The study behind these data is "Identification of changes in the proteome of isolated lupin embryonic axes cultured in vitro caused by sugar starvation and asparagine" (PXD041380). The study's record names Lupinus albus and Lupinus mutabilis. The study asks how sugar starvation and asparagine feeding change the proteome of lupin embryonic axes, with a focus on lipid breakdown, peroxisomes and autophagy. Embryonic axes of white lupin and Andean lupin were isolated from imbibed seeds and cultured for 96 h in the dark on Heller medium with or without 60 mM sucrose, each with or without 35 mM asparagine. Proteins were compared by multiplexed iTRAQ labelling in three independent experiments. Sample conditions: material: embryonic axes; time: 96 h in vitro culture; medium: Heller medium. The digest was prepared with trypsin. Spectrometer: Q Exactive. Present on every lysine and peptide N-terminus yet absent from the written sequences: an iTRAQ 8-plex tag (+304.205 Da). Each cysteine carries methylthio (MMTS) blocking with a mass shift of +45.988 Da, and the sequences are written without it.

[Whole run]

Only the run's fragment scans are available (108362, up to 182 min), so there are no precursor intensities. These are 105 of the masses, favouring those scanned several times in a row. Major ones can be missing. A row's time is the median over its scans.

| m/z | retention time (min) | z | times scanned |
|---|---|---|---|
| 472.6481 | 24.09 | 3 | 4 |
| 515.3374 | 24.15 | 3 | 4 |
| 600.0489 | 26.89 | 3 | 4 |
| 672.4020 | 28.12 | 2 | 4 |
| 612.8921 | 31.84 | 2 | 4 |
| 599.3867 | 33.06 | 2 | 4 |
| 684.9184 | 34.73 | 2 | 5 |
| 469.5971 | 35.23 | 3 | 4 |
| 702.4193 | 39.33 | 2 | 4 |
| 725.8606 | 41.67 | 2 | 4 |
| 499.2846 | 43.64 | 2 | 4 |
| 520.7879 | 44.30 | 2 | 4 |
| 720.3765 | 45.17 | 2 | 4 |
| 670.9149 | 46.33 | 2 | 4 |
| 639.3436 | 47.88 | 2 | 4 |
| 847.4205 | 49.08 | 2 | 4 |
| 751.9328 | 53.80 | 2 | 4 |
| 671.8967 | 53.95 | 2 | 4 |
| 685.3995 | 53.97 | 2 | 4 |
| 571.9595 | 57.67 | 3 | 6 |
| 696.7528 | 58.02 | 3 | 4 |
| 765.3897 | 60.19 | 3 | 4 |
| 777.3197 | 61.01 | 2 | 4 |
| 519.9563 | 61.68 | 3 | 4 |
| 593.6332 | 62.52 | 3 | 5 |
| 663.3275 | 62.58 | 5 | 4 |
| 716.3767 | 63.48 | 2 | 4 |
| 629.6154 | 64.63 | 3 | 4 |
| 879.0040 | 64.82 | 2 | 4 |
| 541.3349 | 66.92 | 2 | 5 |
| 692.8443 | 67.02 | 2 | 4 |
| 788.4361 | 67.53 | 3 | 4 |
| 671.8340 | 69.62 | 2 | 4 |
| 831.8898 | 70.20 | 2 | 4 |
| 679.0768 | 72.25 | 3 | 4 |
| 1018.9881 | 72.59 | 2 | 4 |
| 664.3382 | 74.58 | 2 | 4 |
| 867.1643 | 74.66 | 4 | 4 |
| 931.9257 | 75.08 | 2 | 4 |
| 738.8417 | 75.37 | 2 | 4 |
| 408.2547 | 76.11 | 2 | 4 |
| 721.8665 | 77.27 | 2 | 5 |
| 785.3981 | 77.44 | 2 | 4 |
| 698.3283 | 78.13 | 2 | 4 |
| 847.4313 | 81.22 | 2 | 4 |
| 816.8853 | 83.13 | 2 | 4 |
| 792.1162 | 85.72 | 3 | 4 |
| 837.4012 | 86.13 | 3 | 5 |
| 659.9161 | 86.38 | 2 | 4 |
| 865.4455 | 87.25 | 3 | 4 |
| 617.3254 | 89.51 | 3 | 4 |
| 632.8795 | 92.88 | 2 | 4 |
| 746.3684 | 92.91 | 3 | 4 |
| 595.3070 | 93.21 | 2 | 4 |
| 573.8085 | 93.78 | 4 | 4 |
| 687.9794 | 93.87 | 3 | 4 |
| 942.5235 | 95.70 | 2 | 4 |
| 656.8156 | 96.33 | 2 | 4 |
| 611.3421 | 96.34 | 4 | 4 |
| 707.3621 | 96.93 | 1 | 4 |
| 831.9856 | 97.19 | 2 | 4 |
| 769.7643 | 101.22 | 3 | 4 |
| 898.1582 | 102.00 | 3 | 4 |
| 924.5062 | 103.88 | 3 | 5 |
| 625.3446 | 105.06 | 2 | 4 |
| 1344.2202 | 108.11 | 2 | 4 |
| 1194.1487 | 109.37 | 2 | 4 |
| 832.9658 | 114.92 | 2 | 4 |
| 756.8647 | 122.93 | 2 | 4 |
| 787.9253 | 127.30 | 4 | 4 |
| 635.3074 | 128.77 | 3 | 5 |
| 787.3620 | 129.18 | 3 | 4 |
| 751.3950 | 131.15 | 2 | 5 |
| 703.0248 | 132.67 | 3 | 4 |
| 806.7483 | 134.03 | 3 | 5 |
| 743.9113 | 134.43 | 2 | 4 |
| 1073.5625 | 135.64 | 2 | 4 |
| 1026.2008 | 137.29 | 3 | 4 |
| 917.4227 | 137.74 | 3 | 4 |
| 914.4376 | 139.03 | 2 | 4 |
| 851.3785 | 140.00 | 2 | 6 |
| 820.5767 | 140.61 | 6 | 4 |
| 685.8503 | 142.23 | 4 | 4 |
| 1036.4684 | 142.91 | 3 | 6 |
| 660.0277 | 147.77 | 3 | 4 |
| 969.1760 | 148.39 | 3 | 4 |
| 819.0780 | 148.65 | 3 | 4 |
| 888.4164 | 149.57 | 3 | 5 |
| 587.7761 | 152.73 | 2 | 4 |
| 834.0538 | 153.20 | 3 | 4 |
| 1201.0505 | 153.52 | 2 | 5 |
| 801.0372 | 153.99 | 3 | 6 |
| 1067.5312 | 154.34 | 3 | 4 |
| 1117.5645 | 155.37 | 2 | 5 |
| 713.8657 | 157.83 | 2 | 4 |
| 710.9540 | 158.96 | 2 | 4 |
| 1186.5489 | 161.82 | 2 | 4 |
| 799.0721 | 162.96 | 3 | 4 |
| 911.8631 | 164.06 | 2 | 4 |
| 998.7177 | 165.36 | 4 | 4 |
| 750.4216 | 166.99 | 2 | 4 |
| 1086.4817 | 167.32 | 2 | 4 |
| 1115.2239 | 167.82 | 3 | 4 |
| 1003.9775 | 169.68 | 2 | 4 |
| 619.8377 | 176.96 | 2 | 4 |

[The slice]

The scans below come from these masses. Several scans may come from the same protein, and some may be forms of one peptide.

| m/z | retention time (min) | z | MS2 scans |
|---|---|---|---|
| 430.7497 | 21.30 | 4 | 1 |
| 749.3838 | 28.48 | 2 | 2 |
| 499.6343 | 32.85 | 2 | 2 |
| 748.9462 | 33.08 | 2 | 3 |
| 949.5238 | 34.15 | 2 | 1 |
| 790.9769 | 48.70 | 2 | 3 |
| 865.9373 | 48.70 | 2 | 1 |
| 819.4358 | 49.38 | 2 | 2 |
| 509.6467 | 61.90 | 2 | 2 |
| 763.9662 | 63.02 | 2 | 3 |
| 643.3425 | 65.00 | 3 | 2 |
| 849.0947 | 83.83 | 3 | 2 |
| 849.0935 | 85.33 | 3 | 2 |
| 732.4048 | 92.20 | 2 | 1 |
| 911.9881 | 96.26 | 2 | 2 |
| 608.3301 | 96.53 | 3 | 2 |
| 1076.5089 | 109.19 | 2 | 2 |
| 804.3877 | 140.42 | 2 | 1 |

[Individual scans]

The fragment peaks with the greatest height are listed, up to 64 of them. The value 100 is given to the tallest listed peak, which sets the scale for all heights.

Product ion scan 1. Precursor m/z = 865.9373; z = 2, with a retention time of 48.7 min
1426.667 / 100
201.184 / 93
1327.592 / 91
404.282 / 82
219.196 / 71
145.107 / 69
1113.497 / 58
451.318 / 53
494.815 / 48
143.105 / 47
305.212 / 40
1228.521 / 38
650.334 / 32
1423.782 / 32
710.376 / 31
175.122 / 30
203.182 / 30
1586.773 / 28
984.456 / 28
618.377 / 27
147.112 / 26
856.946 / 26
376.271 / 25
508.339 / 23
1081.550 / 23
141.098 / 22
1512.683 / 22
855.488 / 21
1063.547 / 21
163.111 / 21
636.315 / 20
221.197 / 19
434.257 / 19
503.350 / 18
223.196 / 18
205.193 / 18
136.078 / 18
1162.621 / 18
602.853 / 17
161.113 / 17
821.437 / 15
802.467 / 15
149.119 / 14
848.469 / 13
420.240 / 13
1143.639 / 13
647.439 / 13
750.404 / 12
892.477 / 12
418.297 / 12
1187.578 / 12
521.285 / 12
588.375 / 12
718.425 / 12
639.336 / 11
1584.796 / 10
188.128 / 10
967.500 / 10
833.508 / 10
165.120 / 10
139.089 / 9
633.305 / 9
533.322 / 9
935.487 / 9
Candidate sequences:
- VVDEGYNPSYGAR	0.99
Source protein: Uncharacterized protein (LLUT_LOCUS7789, A0AAV1WBK3, Lupinus luteus)
Peak identities: y1 = 175.12; y9 = 984.46; y10 = 1113.50; y11 = 1228.52; y12 = 1327.59; b1 = 404.28; b2 = 503.35; b3 = 618.38; b6 = 967.50; b7 = 1081.55; y6-NH3 = 633.31; b7-H2O = 1063.55; immonium Y = 136.08; intact tag = 305.21

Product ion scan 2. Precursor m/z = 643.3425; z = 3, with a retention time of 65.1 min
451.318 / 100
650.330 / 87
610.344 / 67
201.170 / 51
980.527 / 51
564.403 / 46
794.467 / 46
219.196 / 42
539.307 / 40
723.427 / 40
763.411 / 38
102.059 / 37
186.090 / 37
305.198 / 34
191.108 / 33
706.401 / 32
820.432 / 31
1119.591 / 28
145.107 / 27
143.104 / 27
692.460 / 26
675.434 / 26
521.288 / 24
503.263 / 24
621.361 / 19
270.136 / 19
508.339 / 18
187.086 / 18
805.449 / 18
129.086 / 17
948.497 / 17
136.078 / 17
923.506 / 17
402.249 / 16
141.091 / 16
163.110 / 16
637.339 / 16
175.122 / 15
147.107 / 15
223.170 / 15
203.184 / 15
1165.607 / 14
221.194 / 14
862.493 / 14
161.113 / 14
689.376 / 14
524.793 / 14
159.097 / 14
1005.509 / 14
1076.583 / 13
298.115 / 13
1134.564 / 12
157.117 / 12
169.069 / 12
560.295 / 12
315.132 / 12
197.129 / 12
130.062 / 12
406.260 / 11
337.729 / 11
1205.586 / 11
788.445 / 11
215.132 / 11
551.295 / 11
Candidate sequences:
- SEELGQGEAIAHNLR	0.99
Source protein: acetyl-CoA carboxytransferase (Lalb_Chr01g0022891, A0A6A4R9L5, Lupinus albus)
Peak identities: y1 = 175.12; y3 = 402.25; y4 = 539.31; y5 = 610.34; y6 = 723.43; y7 = 794.47; y8 = 923.51; y9 = 980.53; y11 = 1165.61; b2 = 521.29; b3 = 650.33; b4 = 763.41; b5 = 820.43; b6 = 948.50; b7 = 1005.51; b8 = 1134.56; b9 = 1205.59; y6-NH3 = 706.40; precursor-H2O(3+) = 637.34; internal-QGE = 315.13

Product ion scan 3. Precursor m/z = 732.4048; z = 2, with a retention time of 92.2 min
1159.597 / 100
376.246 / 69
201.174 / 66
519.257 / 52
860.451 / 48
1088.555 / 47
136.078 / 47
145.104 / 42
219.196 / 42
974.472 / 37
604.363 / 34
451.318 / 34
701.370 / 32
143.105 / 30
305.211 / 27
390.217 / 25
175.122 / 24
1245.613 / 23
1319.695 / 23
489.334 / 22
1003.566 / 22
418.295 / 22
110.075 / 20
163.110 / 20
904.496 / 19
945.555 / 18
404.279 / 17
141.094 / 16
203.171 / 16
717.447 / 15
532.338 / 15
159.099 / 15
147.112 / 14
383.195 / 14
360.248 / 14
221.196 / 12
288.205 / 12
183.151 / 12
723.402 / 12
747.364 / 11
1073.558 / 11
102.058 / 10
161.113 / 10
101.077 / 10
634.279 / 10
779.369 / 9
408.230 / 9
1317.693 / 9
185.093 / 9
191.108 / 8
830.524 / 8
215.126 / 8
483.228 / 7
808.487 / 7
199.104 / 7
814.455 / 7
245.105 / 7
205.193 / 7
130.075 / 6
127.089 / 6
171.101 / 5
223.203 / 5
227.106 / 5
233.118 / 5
Candidate sequences:
- AIDLIDEAGSR	0.99
Source protein: Uncharacterized protein (LLUT_LOCUS7789, A0AAV1WBK3, Lupinus luteus)
Peak identities: y1 = 175.12; y4 = 390.22; y5 = 519.26; y6 = 634.28; y7 = 747.36; y8 = 860.45; y10 = 1088.56; b1 = 376.25; b2 = 489.33; b3 = 604.36; b4 = 717.45; b5 = 830.52; b6 = 945.56; precursor-H2O(2+) = 723.40; intact tag = 305.21

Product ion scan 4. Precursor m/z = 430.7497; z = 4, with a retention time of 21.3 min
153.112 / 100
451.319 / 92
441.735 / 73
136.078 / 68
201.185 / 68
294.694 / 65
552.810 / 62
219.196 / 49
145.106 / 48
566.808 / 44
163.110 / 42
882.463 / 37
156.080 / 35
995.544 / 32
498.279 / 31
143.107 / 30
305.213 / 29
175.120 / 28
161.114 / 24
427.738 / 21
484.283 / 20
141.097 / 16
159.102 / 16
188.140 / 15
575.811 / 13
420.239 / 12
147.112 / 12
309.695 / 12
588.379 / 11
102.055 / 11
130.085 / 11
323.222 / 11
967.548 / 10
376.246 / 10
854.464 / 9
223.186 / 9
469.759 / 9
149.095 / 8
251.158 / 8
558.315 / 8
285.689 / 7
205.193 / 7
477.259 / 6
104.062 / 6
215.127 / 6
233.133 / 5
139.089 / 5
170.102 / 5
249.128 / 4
Candidate sequences:
- ERYELHHK	0.50
- ERYEIHHK	0.50
The I/L forms fit the peaks equally well.
Source protein: Uncharacterized protein (LLUT_LOCUS7789, A0AAV1WBK3, Lupinus luteus)
Peak identities for the leading candidate: y1 = 451.32; y2 = 588.38; y2(2+) = 294.69; y5(2+) = 484.28; b4 = 882.46; b4(2+) = 441.74; b5 = 995.54; b5(2+) = 498.28; b6(2+) = 566.81; a4 = 854.46; a5 = 967.55; immonium E = 102.06; immonium Y = 136.08; intact tag = 305.21

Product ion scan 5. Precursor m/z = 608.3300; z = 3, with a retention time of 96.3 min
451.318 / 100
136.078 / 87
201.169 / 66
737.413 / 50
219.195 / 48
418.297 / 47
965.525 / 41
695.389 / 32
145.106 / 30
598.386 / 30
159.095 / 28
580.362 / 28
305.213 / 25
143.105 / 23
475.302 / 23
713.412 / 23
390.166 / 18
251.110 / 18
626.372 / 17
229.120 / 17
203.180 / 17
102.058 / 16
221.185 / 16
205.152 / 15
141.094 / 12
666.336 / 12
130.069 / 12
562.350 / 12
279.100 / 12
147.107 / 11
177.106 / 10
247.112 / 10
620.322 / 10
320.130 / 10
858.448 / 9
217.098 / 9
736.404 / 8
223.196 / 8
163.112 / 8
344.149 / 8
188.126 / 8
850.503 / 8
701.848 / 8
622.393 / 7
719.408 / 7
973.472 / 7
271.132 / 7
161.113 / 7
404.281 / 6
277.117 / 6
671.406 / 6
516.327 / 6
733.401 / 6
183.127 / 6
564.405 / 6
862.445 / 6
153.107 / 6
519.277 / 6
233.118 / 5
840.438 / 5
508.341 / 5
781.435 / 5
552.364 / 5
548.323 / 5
Candidate sequences:
- IGFDLDYDEK	0.99
Source protein: Uncharacterized protein (LLUT_LOCUS7789, A0AAV1WBK3, Lupinus luteus)
Peak identities: y1 = 451.32; y2 = 580.36; y3 = 695.39; y4 = 858.45; y5 = 973.47; b1 = 418.30; b3 = 622.39; b4 = 737.41; b5 = 850.50; b6 = 965.53; y2-H2O = 562.35; y4-H2O = 840.44; b4-H2O = 719.41; immonium Y = 136.08; intact tag = 305.21

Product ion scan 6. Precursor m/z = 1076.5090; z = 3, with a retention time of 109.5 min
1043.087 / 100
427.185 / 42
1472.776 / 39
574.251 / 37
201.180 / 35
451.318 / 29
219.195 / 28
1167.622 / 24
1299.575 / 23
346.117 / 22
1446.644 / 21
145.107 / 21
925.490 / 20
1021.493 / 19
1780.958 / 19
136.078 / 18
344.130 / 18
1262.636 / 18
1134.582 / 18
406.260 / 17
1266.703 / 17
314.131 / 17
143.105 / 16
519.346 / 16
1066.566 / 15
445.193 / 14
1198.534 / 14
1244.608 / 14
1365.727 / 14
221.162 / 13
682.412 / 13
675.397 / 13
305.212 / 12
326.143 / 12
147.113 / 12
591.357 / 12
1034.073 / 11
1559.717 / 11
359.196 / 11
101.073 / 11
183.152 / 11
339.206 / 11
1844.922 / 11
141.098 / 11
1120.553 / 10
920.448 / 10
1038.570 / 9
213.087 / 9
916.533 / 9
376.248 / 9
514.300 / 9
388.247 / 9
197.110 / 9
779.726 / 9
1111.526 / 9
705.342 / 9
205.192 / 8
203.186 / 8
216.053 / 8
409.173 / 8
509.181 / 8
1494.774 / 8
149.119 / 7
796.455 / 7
Candidate sequences: unknown
Some peaks fit a peptide that may have been co-isolated: TLYNELEVVEGM[+15.9949]K [z=2] - y1 = 451.32; b2 = 519.35; b3 = 682.41; b4 = 796.46; b5 = 925.49; b6 = 1038.57; b7 = 1167.62

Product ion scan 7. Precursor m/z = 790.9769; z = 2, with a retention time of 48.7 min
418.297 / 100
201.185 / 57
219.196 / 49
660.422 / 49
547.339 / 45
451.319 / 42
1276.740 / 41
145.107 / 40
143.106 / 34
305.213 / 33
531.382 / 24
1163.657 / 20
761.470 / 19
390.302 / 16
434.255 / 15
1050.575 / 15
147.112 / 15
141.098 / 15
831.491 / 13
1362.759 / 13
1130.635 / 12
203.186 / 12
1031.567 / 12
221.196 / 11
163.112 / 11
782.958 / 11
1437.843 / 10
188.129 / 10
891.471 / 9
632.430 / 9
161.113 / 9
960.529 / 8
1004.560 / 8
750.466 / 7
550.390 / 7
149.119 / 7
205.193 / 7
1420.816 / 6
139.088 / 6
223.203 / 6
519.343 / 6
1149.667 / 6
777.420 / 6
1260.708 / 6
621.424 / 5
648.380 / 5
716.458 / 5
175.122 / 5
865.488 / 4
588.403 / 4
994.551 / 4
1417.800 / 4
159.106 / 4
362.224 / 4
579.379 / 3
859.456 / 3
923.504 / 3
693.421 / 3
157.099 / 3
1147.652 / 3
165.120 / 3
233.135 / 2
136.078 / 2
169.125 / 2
Candidate sequences:
- IIGQDEAVK	0.99
Source protein: Uncharacterized protein (LLUT_LOCUS7789, A0AAV1WBK3, Lupinus luteus)
Peak identities: y1 = 451.32; y2 = 550.39; y3 = 621.42; y4 = 750.47; y5 = 865.49; y7 = 1050.58; y8 = 1163.66; b1 = 418.30; b2 = 531.38; b3 = 588.40; b4 = 716.46; b5 = 831.49; b6 = 960.53; b7 = 1031.57; b8 = 1130.64; a1 = 390.30; intact tag = 305.21

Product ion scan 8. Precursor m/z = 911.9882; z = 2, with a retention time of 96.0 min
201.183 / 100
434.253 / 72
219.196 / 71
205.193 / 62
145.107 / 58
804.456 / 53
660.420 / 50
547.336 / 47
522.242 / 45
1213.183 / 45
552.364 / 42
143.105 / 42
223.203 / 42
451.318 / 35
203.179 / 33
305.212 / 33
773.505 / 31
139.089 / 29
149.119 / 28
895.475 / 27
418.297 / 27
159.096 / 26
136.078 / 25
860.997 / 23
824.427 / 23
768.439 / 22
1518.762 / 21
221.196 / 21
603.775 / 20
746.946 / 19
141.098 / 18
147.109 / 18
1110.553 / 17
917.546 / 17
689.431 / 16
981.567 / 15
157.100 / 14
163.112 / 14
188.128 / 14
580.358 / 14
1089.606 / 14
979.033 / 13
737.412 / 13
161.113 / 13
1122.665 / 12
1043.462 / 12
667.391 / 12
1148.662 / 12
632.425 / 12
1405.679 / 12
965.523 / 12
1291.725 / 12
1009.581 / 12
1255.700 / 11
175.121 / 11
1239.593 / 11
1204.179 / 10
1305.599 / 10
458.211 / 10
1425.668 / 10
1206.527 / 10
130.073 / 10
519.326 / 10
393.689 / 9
Same neutral mass as scan 5, in a different charge state and at about the same time. The peaks in common include that scan's b1, b4, b6, y1 and y2.
Candidate sequences:
- IGFDLDYDEK	0.90
Source protein: Uncharacterized protein (LLUT_LOCUS7789, A0AAV1WBK3, Lupinus luteus)
Peak identities: y1 = 451.32; y2 = 580.36; y9 = 1405.68; b1 = 418.30; b4 = 737.41; b6 = 965.52; intact tag = 305.21

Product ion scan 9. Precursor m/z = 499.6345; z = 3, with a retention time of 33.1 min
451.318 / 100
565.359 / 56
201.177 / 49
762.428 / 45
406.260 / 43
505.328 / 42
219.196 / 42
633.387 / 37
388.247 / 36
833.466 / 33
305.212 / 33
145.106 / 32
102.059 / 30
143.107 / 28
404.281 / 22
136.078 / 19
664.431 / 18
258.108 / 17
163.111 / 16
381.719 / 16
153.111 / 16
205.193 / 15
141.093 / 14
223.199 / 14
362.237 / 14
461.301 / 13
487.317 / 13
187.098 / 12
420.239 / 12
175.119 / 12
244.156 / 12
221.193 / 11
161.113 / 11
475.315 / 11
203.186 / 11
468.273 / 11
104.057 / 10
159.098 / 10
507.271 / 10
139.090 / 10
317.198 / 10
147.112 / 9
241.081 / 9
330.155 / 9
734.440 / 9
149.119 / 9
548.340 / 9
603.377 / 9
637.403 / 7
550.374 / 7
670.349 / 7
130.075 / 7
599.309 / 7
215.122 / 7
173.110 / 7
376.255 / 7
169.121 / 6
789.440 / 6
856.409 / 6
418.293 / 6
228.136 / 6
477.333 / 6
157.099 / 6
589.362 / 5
Candidate sequences:
- TVQEAVNK	0.99
Source protein: pectinesterase (Lalb_Chr07g0184481, A0A6A5MZW2, Lupinus albus)
Peak identities: y1 = 451.32; y2 = 565.36; y3 = 664.43; b1 = 406.26; b2 = 505.33; b3 = 633.39; b4 = 762.43; b5 = 833.47; y2-NH3 = 548.34; b2-H2O = 487.32; a2 = 477.33; intact tag = 305.21

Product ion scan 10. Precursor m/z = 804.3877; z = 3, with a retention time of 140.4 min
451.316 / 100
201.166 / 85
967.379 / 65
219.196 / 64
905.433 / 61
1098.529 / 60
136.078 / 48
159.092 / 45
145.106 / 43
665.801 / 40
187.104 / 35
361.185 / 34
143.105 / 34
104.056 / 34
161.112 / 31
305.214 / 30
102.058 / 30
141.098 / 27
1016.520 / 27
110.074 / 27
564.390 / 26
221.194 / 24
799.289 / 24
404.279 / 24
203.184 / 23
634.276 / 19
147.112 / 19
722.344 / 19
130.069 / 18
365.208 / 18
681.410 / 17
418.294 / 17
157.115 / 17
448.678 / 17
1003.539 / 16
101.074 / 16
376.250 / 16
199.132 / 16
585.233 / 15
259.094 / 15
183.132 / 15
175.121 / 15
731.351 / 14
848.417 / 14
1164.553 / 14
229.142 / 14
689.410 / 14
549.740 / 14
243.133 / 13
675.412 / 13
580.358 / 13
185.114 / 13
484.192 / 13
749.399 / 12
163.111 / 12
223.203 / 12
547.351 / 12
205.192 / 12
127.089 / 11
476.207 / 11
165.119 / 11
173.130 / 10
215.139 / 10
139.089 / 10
Candidate sequences:
- N[+0.9840]DCDPAMALLGDYTEK	0.80
- other	0.20
Source protein: 26S proteasome non-ATPase regulatory subunit 2 homolog (Lalb_Chr19g0135111, A0A6A5NCL3, Lupinus albus), if the peptide is right
Peak identities: y1 = 451.32; y2 = 580.36; y3 = 681.41; y6 = 1016.52; b4 = 799.29; b6 = 967.38; y11-H2O(2+) = 749.40; immonium Y = 136.08; intact tag = 305.21

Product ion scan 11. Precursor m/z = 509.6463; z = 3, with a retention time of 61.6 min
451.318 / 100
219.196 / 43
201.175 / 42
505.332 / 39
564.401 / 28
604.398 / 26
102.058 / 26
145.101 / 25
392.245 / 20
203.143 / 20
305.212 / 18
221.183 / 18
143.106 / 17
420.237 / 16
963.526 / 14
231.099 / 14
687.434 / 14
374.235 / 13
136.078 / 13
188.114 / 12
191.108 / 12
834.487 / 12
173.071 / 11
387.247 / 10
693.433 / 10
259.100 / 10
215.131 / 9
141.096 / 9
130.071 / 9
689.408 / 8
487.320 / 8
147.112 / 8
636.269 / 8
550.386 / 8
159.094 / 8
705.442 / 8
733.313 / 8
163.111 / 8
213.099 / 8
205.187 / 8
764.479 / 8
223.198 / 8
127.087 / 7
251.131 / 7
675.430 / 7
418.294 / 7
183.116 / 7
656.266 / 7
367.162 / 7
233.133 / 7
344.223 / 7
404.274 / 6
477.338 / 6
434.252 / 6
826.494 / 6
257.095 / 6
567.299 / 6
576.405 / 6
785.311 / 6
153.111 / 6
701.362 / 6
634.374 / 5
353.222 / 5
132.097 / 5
Candidate sequences:
- SLVTEELK	0.99
Source protein: Uncharacterized protein (LLUT_LOCUS7789, A0AAV1WBK3, Lupinus luteus)
Peak identities: y1 = 451.32; y2 = 564.40; y3 = 693.43; b1 = 392.25; b2 = 505.33; b3 = 604.40; b4 = 705.44; b5 = 834.49; b6 = 963.53; y3-H2O = 675.43; b2-H2O = 487.32; b4-H2O = 687.43; a2 = 477.34; a3 = 576.41; intact tag = 305.21

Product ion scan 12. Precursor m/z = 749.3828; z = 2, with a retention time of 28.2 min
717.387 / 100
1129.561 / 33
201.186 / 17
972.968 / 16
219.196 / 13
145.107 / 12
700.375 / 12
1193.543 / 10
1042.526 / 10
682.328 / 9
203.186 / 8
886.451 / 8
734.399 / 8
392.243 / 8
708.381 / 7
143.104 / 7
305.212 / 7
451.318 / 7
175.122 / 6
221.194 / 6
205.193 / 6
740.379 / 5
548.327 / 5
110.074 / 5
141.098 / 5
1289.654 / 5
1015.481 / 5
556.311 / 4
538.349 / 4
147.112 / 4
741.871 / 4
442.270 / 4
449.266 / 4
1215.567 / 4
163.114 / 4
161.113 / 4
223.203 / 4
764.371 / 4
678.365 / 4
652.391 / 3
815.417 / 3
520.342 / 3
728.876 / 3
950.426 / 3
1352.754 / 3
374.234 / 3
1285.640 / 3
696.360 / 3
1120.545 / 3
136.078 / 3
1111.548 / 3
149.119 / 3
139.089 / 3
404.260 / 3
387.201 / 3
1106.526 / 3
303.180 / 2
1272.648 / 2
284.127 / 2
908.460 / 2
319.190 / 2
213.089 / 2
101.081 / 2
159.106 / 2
Candidate sequences:
- SGVADM[+15.9949]LNTGGR	0.90
Source protein: Putative aminopeptidase (Lalb_Chr23g0275661, A0A6A4NFP8, Lupinus albus)
Peak identities: y1 = 175.12; y7 = 764.37; y9 = 950.43; y11 = 1106.53; b1 = 392.24; b2 = 449.27; b3 = 548.33; b5 = 734.40; y7-CH4SO = 700.38; y11-CH4SO = 1042.53; a3 = 520.34; precursor-CH4SO(2+) = 717.39; precursor-H2O(2+) = 740.38; intact tag = 305.21

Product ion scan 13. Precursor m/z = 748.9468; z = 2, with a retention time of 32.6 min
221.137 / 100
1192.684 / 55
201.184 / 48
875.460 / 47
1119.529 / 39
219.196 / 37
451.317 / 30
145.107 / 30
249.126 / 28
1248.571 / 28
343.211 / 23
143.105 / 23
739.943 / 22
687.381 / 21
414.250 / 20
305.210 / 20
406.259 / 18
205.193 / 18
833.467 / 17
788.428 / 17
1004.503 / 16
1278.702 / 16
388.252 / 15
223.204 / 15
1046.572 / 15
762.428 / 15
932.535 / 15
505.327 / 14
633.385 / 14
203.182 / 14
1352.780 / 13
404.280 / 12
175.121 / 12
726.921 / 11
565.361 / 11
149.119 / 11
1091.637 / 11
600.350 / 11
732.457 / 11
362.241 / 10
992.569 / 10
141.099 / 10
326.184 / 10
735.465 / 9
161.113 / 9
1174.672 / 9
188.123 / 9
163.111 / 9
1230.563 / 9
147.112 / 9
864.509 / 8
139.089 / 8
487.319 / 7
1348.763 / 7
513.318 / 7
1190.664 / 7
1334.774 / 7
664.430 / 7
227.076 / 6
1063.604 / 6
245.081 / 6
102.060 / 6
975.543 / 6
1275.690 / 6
The same neutral mass as scan 9, at another charge. The peaks in common include scan 9's b1, b2, b3, b4, b5, y1, y2 and y3.
Candidate sequences:
- TVQEAVNK	0.99
Source protein: pectinesterase (Lalb_Chr07g0184481, A0A6A5MZW2, Lupinus albus)
Peak identities: y1 = 451.32; y2 = 565.36; y3 = 664.43; y4 = 735.47; y5 = 864.51; y6 = 992.57; y7 = 1091.64; b1 = 406.26; b2 = 505.33; b3 = 633.39; b4 = 762.43; b5 = 833.47; b6 = 932.54; b7 = 1046.57; y6-NH3 = 975.54; b2-H2O = 487.32; precursor-H2O(2+) = 739.94; intact tag = 305.21

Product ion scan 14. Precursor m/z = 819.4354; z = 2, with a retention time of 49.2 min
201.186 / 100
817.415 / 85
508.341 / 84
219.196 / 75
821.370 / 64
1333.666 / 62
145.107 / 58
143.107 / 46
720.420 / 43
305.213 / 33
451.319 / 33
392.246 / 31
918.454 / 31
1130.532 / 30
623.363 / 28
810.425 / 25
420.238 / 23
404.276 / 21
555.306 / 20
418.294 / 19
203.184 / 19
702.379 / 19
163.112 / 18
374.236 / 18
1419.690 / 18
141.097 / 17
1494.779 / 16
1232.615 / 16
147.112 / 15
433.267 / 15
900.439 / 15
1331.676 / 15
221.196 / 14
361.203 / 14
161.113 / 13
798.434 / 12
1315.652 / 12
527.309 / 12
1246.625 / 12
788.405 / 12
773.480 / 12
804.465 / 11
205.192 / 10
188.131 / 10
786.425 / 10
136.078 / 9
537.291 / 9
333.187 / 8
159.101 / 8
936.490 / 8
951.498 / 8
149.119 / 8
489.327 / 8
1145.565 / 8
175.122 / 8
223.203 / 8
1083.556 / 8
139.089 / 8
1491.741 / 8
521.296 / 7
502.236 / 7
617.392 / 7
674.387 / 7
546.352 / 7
Candidate sequences:
- SYFDTPN[+0.9840]GK	0.99
Source protein: Putative 2-acylglycerol O-acyltransferase (Lalb_Chr07g0180701, A0A6A4Q7K6, Lupinus albus)
Peak identities: y1 = 451.32; y2 = 508.34; y3 = 623.36; y4 = 720.42; y6 = 936.49; y7 = 1083.56; y8 = 1246.63; b1 = 392.25; b2 = 555.31; b3 = 702.38; b4 = 817.42; b5 = 918.45; b7 = 1130.53; b2-H2O = 537.29; b5-H2O = 900.44; a2 = 527.31; a3 = 674.39; precursor-H2O(2+) = 810.43; immonium Y = 136.08; intact tag = 305.21

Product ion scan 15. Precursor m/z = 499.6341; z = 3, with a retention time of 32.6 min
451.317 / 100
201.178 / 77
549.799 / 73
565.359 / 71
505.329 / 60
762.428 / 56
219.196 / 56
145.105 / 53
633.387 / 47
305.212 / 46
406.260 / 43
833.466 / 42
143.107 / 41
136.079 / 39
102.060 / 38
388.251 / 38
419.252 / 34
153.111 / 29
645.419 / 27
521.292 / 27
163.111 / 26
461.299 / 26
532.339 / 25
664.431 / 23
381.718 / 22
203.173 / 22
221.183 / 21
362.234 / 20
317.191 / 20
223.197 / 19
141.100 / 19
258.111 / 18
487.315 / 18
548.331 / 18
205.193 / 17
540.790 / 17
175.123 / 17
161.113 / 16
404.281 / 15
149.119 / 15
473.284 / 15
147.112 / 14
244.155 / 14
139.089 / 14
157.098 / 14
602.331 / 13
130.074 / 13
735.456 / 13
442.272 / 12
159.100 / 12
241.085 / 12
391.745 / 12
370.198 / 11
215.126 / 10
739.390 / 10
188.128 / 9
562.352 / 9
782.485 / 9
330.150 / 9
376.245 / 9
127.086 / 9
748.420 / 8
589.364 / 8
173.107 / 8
The same precursor as scan 9. Recurring here: that scan's b1, b2, b3, b4, b5, y1, y2 and y3.
Candidate sequences:
- TVQEAVNK	0.99
Source protein: pectinesterase (Lalb_Chr07g0184481, A0A6A5MZW2, Lupinus albus)
Peak identities: y1 = 451.32; y2 = 565.36; y3 = 664.43; b1 = 406.26; b2 = 505.33; b3 = 633.39; b4 = 762.43; b5 = 833.47; y2-NH3 = 548.33; b2-H2O = 487.32; intact tag = 305.21

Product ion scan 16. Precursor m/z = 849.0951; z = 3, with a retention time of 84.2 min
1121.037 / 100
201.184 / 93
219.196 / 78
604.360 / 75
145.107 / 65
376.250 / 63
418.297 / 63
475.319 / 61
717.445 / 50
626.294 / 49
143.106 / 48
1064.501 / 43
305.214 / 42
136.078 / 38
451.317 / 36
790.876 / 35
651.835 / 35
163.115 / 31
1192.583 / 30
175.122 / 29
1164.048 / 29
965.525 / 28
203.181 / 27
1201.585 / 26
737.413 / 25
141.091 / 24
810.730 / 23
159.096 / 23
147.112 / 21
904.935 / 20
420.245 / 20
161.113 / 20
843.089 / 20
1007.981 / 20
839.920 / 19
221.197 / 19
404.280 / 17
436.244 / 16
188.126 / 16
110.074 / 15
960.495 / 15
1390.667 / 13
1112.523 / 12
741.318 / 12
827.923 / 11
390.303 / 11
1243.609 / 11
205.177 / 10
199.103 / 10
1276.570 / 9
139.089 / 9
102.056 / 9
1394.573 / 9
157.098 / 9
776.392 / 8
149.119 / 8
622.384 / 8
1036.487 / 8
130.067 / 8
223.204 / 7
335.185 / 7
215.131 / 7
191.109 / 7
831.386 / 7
Against scan 5, this peptide measures about 722.30 Da heavier. Shared peaks include scan 5's b1, b3, b4 and b6.
Candidate sequences:
- IGFDLDYDEKDSSYNR	0.99
Source protein: Uncharacterized protein (LLUT_LOCUS7789, A0AAV1WBK3, Lupinus luteus)
Peak identities: y1 = 175.12; y5 = 626.29; y6 = 741.32; y8(2+) = 651.84; y10(2+) = 790.88; y12(2+) = 904.94; y15(2+) = 1064.50; b1 = 418.30; b2 = 475.32; b3 = 622.38; b4 = 737.41; b6 = 965.53; b8 = 1243.61; b11(2+) = 960.50; a1 = 390.30; precursor-H2O(3+) = 843.09; immonium E = 102.06; immonium Y = 136.08; intact tag = 305.21

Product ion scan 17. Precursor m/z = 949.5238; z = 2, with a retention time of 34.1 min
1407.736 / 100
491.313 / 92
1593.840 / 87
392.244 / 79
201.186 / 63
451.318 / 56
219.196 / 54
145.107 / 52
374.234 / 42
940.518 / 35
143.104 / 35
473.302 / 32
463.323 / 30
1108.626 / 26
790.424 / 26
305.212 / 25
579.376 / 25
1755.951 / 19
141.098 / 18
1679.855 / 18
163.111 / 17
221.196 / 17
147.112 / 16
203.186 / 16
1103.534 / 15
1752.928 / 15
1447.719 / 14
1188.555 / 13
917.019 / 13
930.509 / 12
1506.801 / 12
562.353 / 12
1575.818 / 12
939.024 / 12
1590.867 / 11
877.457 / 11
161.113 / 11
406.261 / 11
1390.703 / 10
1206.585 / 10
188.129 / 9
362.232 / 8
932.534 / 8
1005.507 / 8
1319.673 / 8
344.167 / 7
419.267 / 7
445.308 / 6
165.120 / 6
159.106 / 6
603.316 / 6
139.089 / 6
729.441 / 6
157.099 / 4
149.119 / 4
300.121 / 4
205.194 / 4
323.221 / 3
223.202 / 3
Candidate sequences:
- SVPSDSQNSIQK	0.99
Source protein: Cytochrome b5 heme-binding domain-containing protein (LLUT_LOCUS30484, A0AAV1Y7B8, Lupinus luteus)
Peak identities: y1 = 451.32; y2 = 579.38; y7 = 1108.63; y10 = 1407.74; y11 = 1506.80; b1 = 392.24; b2 = 491.31; b5 = 790.42; b6 = 877.46; b7 = 1005.51; b9 = 1206.59; b10 = 1319.67; b11 = 1447.72; y2-NH3 = 562.35; y10-NH3 = 1390.70; b2-H2O = 473.30; precursor-H2O(2+) = 940.52; internal-PSD = 300.12; intact tag = 305.21

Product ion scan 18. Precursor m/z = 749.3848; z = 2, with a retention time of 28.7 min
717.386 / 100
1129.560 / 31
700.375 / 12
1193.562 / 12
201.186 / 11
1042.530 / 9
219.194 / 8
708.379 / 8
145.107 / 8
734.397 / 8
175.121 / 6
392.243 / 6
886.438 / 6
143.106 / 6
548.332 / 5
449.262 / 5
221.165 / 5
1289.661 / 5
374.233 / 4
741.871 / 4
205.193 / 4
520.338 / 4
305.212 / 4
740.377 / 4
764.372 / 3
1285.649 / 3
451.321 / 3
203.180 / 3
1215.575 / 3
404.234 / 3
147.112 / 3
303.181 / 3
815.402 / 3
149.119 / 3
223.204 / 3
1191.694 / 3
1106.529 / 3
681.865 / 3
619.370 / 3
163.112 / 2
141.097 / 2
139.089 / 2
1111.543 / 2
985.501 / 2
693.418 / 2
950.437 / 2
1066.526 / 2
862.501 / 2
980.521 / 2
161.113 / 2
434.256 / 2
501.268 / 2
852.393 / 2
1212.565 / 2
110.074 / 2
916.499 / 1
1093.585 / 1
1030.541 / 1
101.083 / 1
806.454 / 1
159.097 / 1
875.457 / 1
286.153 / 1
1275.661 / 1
Same precursor as scan 12. The peaks in common include that scan's b1, b2, b3, b5, y1, y7, y9 and y11.
Candidate sequences:
- SGVADM[+15.9949]LNTGGR	0.90
Source protein: Putative aminopeptidase (Lalb_Chr23g0275661, A0A6A4NFP8, Lupinus albus)
Peak identities: y1 = 175.12; y7 = 764.37; y9 = 950.44; y11 = 1106.53; b1 = 392.24; b2 = 449.26; b3 = 548.33; b4 = 619.37; b5 = 734.40; y7-CH4SO = 700.38; y8-CH4SO = 815.40; y9-CH4SO = 886.44; y10-CH4SO = 985.50; y11-CH4SO = 1042.53; a3 = 520.34; precursor-CH4SO(2+) = 717.39; precursor-H2O(2+) = 740.38; intact tag = 305.21

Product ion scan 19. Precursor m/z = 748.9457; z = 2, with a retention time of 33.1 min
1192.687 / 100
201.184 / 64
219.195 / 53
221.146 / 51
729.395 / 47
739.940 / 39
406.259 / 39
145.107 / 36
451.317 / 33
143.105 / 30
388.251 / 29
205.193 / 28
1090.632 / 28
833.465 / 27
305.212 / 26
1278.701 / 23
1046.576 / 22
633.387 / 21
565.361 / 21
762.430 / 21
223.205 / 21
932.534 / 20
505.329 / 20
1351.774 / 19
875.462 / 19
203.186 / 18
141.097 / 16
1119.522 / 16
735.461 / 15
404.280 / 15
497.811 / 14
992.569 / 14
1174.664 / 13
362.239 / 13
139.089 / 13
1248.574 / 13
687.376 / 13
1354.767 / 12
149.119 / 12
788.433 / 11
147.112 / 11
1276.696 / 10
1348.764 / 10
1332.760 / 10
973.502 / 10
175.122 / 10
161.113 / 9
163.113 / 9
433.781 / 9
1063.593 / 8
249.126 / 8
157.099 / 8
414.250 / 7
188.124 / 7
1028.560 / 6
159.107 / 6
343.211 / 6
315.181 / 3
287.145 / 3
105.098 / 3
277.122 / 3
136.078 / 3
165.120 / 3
Same precursor as scan 13. The peaks in common include that scan's b4, b5, b6, b7, y1, y2, y4 and y6.
Candidate sequences:
- TVQEAVNK	0.99
Source protein: pectinesterase (Lalb_Chr07g0184481, A0A6A5MZW2, Lupinus albus)
Peak identities: y1 = 451.32; y2 = 565.36; y4 = 735.46; y6 = 992.57; b1 = 406.26; b2 = 505.33; b3 = 633.39; b4 = 762.43; b5 = 833.47; b6 = 932.53; b7 = 1046.58; b7-H2O = 1028.56; precursor-H2O(2+) = 739.94; intact tag = 305.21

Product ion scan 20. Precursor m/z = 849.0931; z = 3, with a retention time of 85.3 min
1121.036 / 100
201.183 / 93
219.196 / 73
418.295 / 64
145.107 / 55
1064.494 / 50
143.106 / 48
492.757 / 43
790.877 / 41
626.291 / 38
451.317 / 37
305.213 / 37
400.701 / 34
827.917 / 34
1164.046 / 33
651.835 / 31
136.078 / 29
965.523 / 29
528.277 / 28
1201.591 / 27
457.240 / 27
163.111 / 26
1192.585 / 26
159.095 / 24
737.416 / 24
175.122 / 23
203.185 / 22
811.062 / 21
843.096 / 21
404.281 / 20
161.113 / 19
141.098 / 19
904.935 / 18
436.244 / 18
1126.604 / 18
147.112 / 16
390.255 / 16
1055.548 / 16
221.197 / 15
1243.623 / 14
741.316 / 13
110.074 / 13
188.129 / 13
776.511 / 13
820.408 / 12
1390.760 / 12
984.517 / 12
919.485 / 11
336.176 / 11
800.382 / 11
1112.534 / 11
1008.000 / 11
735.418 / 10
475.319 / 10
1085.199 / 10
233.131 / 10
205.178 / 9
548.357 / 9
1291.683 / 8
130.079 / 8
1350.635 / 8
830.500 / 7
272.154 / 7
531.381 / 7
The same precursor as scan 16. Recurring here: scan 16's b8, y1, y5, y6, y8(2+), y10(2+), y12(2+) and y15(2+).
Candidate sequences:
- IGFDLDYDEKDSSYNR	0.99
Source protein: Uncharacterized protein (LLUT_LOCUS7789, A0AAV1WBK3, Lupinus luteus)
Peak identities: y1 = 175.12; y5 = 626.29; y6 = 741.32; y8(2+) = 651.84; y10(2+) = 790.88; y12(2+) = 904.94; y15(2+) = 1064.49; b1 = 418.30; b2 = 475.32; b4 = 737.42; b6 = 965.52; b8 = 1243.62; precursor-H2O(3+) = 843.10; immonium Y = 136.08; intact tag = 305.21

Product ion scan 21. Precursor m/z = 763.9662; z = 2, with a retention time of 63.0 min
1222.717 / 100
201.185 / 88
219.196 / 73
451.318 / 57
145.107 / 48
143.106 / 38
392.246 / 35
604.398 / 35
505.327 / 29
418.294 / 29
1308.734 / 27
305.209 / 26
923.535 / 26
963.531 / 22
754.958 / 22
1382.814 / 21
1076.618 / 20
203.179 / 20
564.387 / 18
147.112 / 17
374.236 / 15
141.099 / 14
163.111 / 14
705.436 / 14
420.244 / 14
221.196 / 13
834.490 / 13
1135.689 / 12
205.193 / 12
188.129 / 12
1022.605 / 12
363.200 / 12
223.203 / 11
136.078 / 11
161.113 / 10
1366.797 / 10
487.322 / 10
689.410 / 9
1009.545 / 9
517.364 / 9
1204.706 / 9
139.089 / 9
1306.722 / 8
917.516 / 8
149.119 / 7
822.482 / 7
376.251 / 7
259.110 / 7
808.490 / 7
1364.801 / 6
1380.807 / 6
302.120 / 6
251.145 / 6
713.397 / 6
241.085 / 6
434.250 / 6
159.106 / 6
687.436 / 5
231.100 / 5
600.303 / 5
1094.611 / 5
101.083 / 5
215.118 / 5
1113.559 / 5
Same neutral mass as scan 11, at another charge. Shared peaks include that scan's b1, b2, b3, b5, b6 and y1.
Candidate sequences:
- SLVTEELK	0.99
Source protein: Uncharacterized protein (LLUT_LOCUS7789, A0AAV1WBK3, Lupinus luteus)
Peak identities: y1 = 451.32; y4 = 822.48; y5 = 923.54; y6 = 1022.61; y7 = 1135.69; b1 = 392.25; b2 = 505.33; b3 = 604.40; b5 = 834.49; b6 = 963.53; b7 = 1076.62; b2-H2O = 487.32; b4-H2O = 687.44; precursor-H2O(2+) = 754.96

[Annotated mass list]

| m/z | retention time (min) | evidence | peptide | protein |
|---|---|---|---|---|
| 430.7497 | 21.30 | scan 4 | ERYELHHK (I or L uncertain) | Uncharacterized protein (A0AAV1WBK3) |
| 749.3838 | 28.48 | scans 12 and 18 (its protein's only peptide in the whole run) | SGVADM[+15.9949]LNTGGR | Putative aminopeptidase (A0A6A4NFP8) (rests on one peptide) |
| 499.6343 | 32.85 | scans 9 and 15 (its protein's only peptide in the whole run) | TVQEAVNK | pectinesterase (A0A6A5MZW2) (rests on one peptide) |
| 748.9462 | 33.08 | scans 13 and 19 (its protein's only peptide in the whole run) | TVQEAVNK | pectinesterase (A0A6A5MZW2) (rests on one peptide) |
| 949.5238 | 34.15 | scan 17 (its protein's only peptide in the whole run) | SVPSDSQNSIQK | Cytochrome b5 heme-binding domain-containing protein (A0AAV1Y7B8) (rests on one peptide) |
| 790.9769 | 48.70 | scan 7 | IIGQDEAVK | Uncharacterized protein (A0AAV1WBK3) |
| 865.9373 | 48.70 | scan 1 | VVDEGYNPSYGAR | Uncharacterized protein (A0AAV1WBK3) |
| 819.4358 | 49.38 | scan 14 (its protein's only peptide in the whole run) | SYFDTPN[+0.9840]GK | Putative 2-acylglycerol O-acyltransferase (A0A6A4Q7K6) (rests on one peptide) |
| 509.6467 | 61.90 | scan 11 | SLVTEELK | Uncharacterized protein (A0AAV1WBK3) |
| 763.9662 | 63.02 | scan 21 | SLVTEELK | Uncharacterized protein (A0AAV1WBK3) |
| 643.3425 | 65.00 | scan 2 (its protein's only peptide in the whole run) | SEELGQGEAIAHNLR | acetyl-CoA carboxytransferase (A0A6A4R9L5) (rests on one peptide) |
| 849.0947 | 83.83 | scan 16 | IGFDLDYDEKDSSYNR | Uncharacterized protein (A0AAV1WBK3) |
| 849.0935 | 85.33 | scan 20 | IGFDLDYDEKDSSYNR | Uncharacterized protein (A0AAV1WBK3) |
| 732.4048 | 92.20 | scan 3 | AIDLIDEAGSR | Uncharacterized protein (A0AAV1WBK3) |
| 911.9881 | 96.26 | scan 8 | IGFDLDYDEK | Uncharacterized protein (A0AAV1WBK3) |
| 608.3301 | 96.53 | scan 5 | IGFDLDYDEK | Uncharacterized protein (A0AAV1WBK3) |
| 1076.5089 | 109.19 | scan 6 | not assigned | - |
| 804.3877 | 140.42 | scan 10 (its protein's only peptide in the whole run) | N[+0.9840]DCDPAMALLGDYTEK (uncertain) | 26S proteasome non-ATPase regulatory subunit 2 homolog (A0A6A5NCL3), if the peptide is right (rests on one peptide) |

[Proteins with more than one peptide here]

- Scans 1, 3, 4, 5, 7, 8, 11, 16, 20 and 21: 7 peptides of Uncharacterized protein (LLUT_LOCUS7789, A0AAV1WBK3, Lupinus luteus). These scans cover residues 450-457, 485-495, 610-618, 772-787, 790-797 and 854-866 of its 924 residues.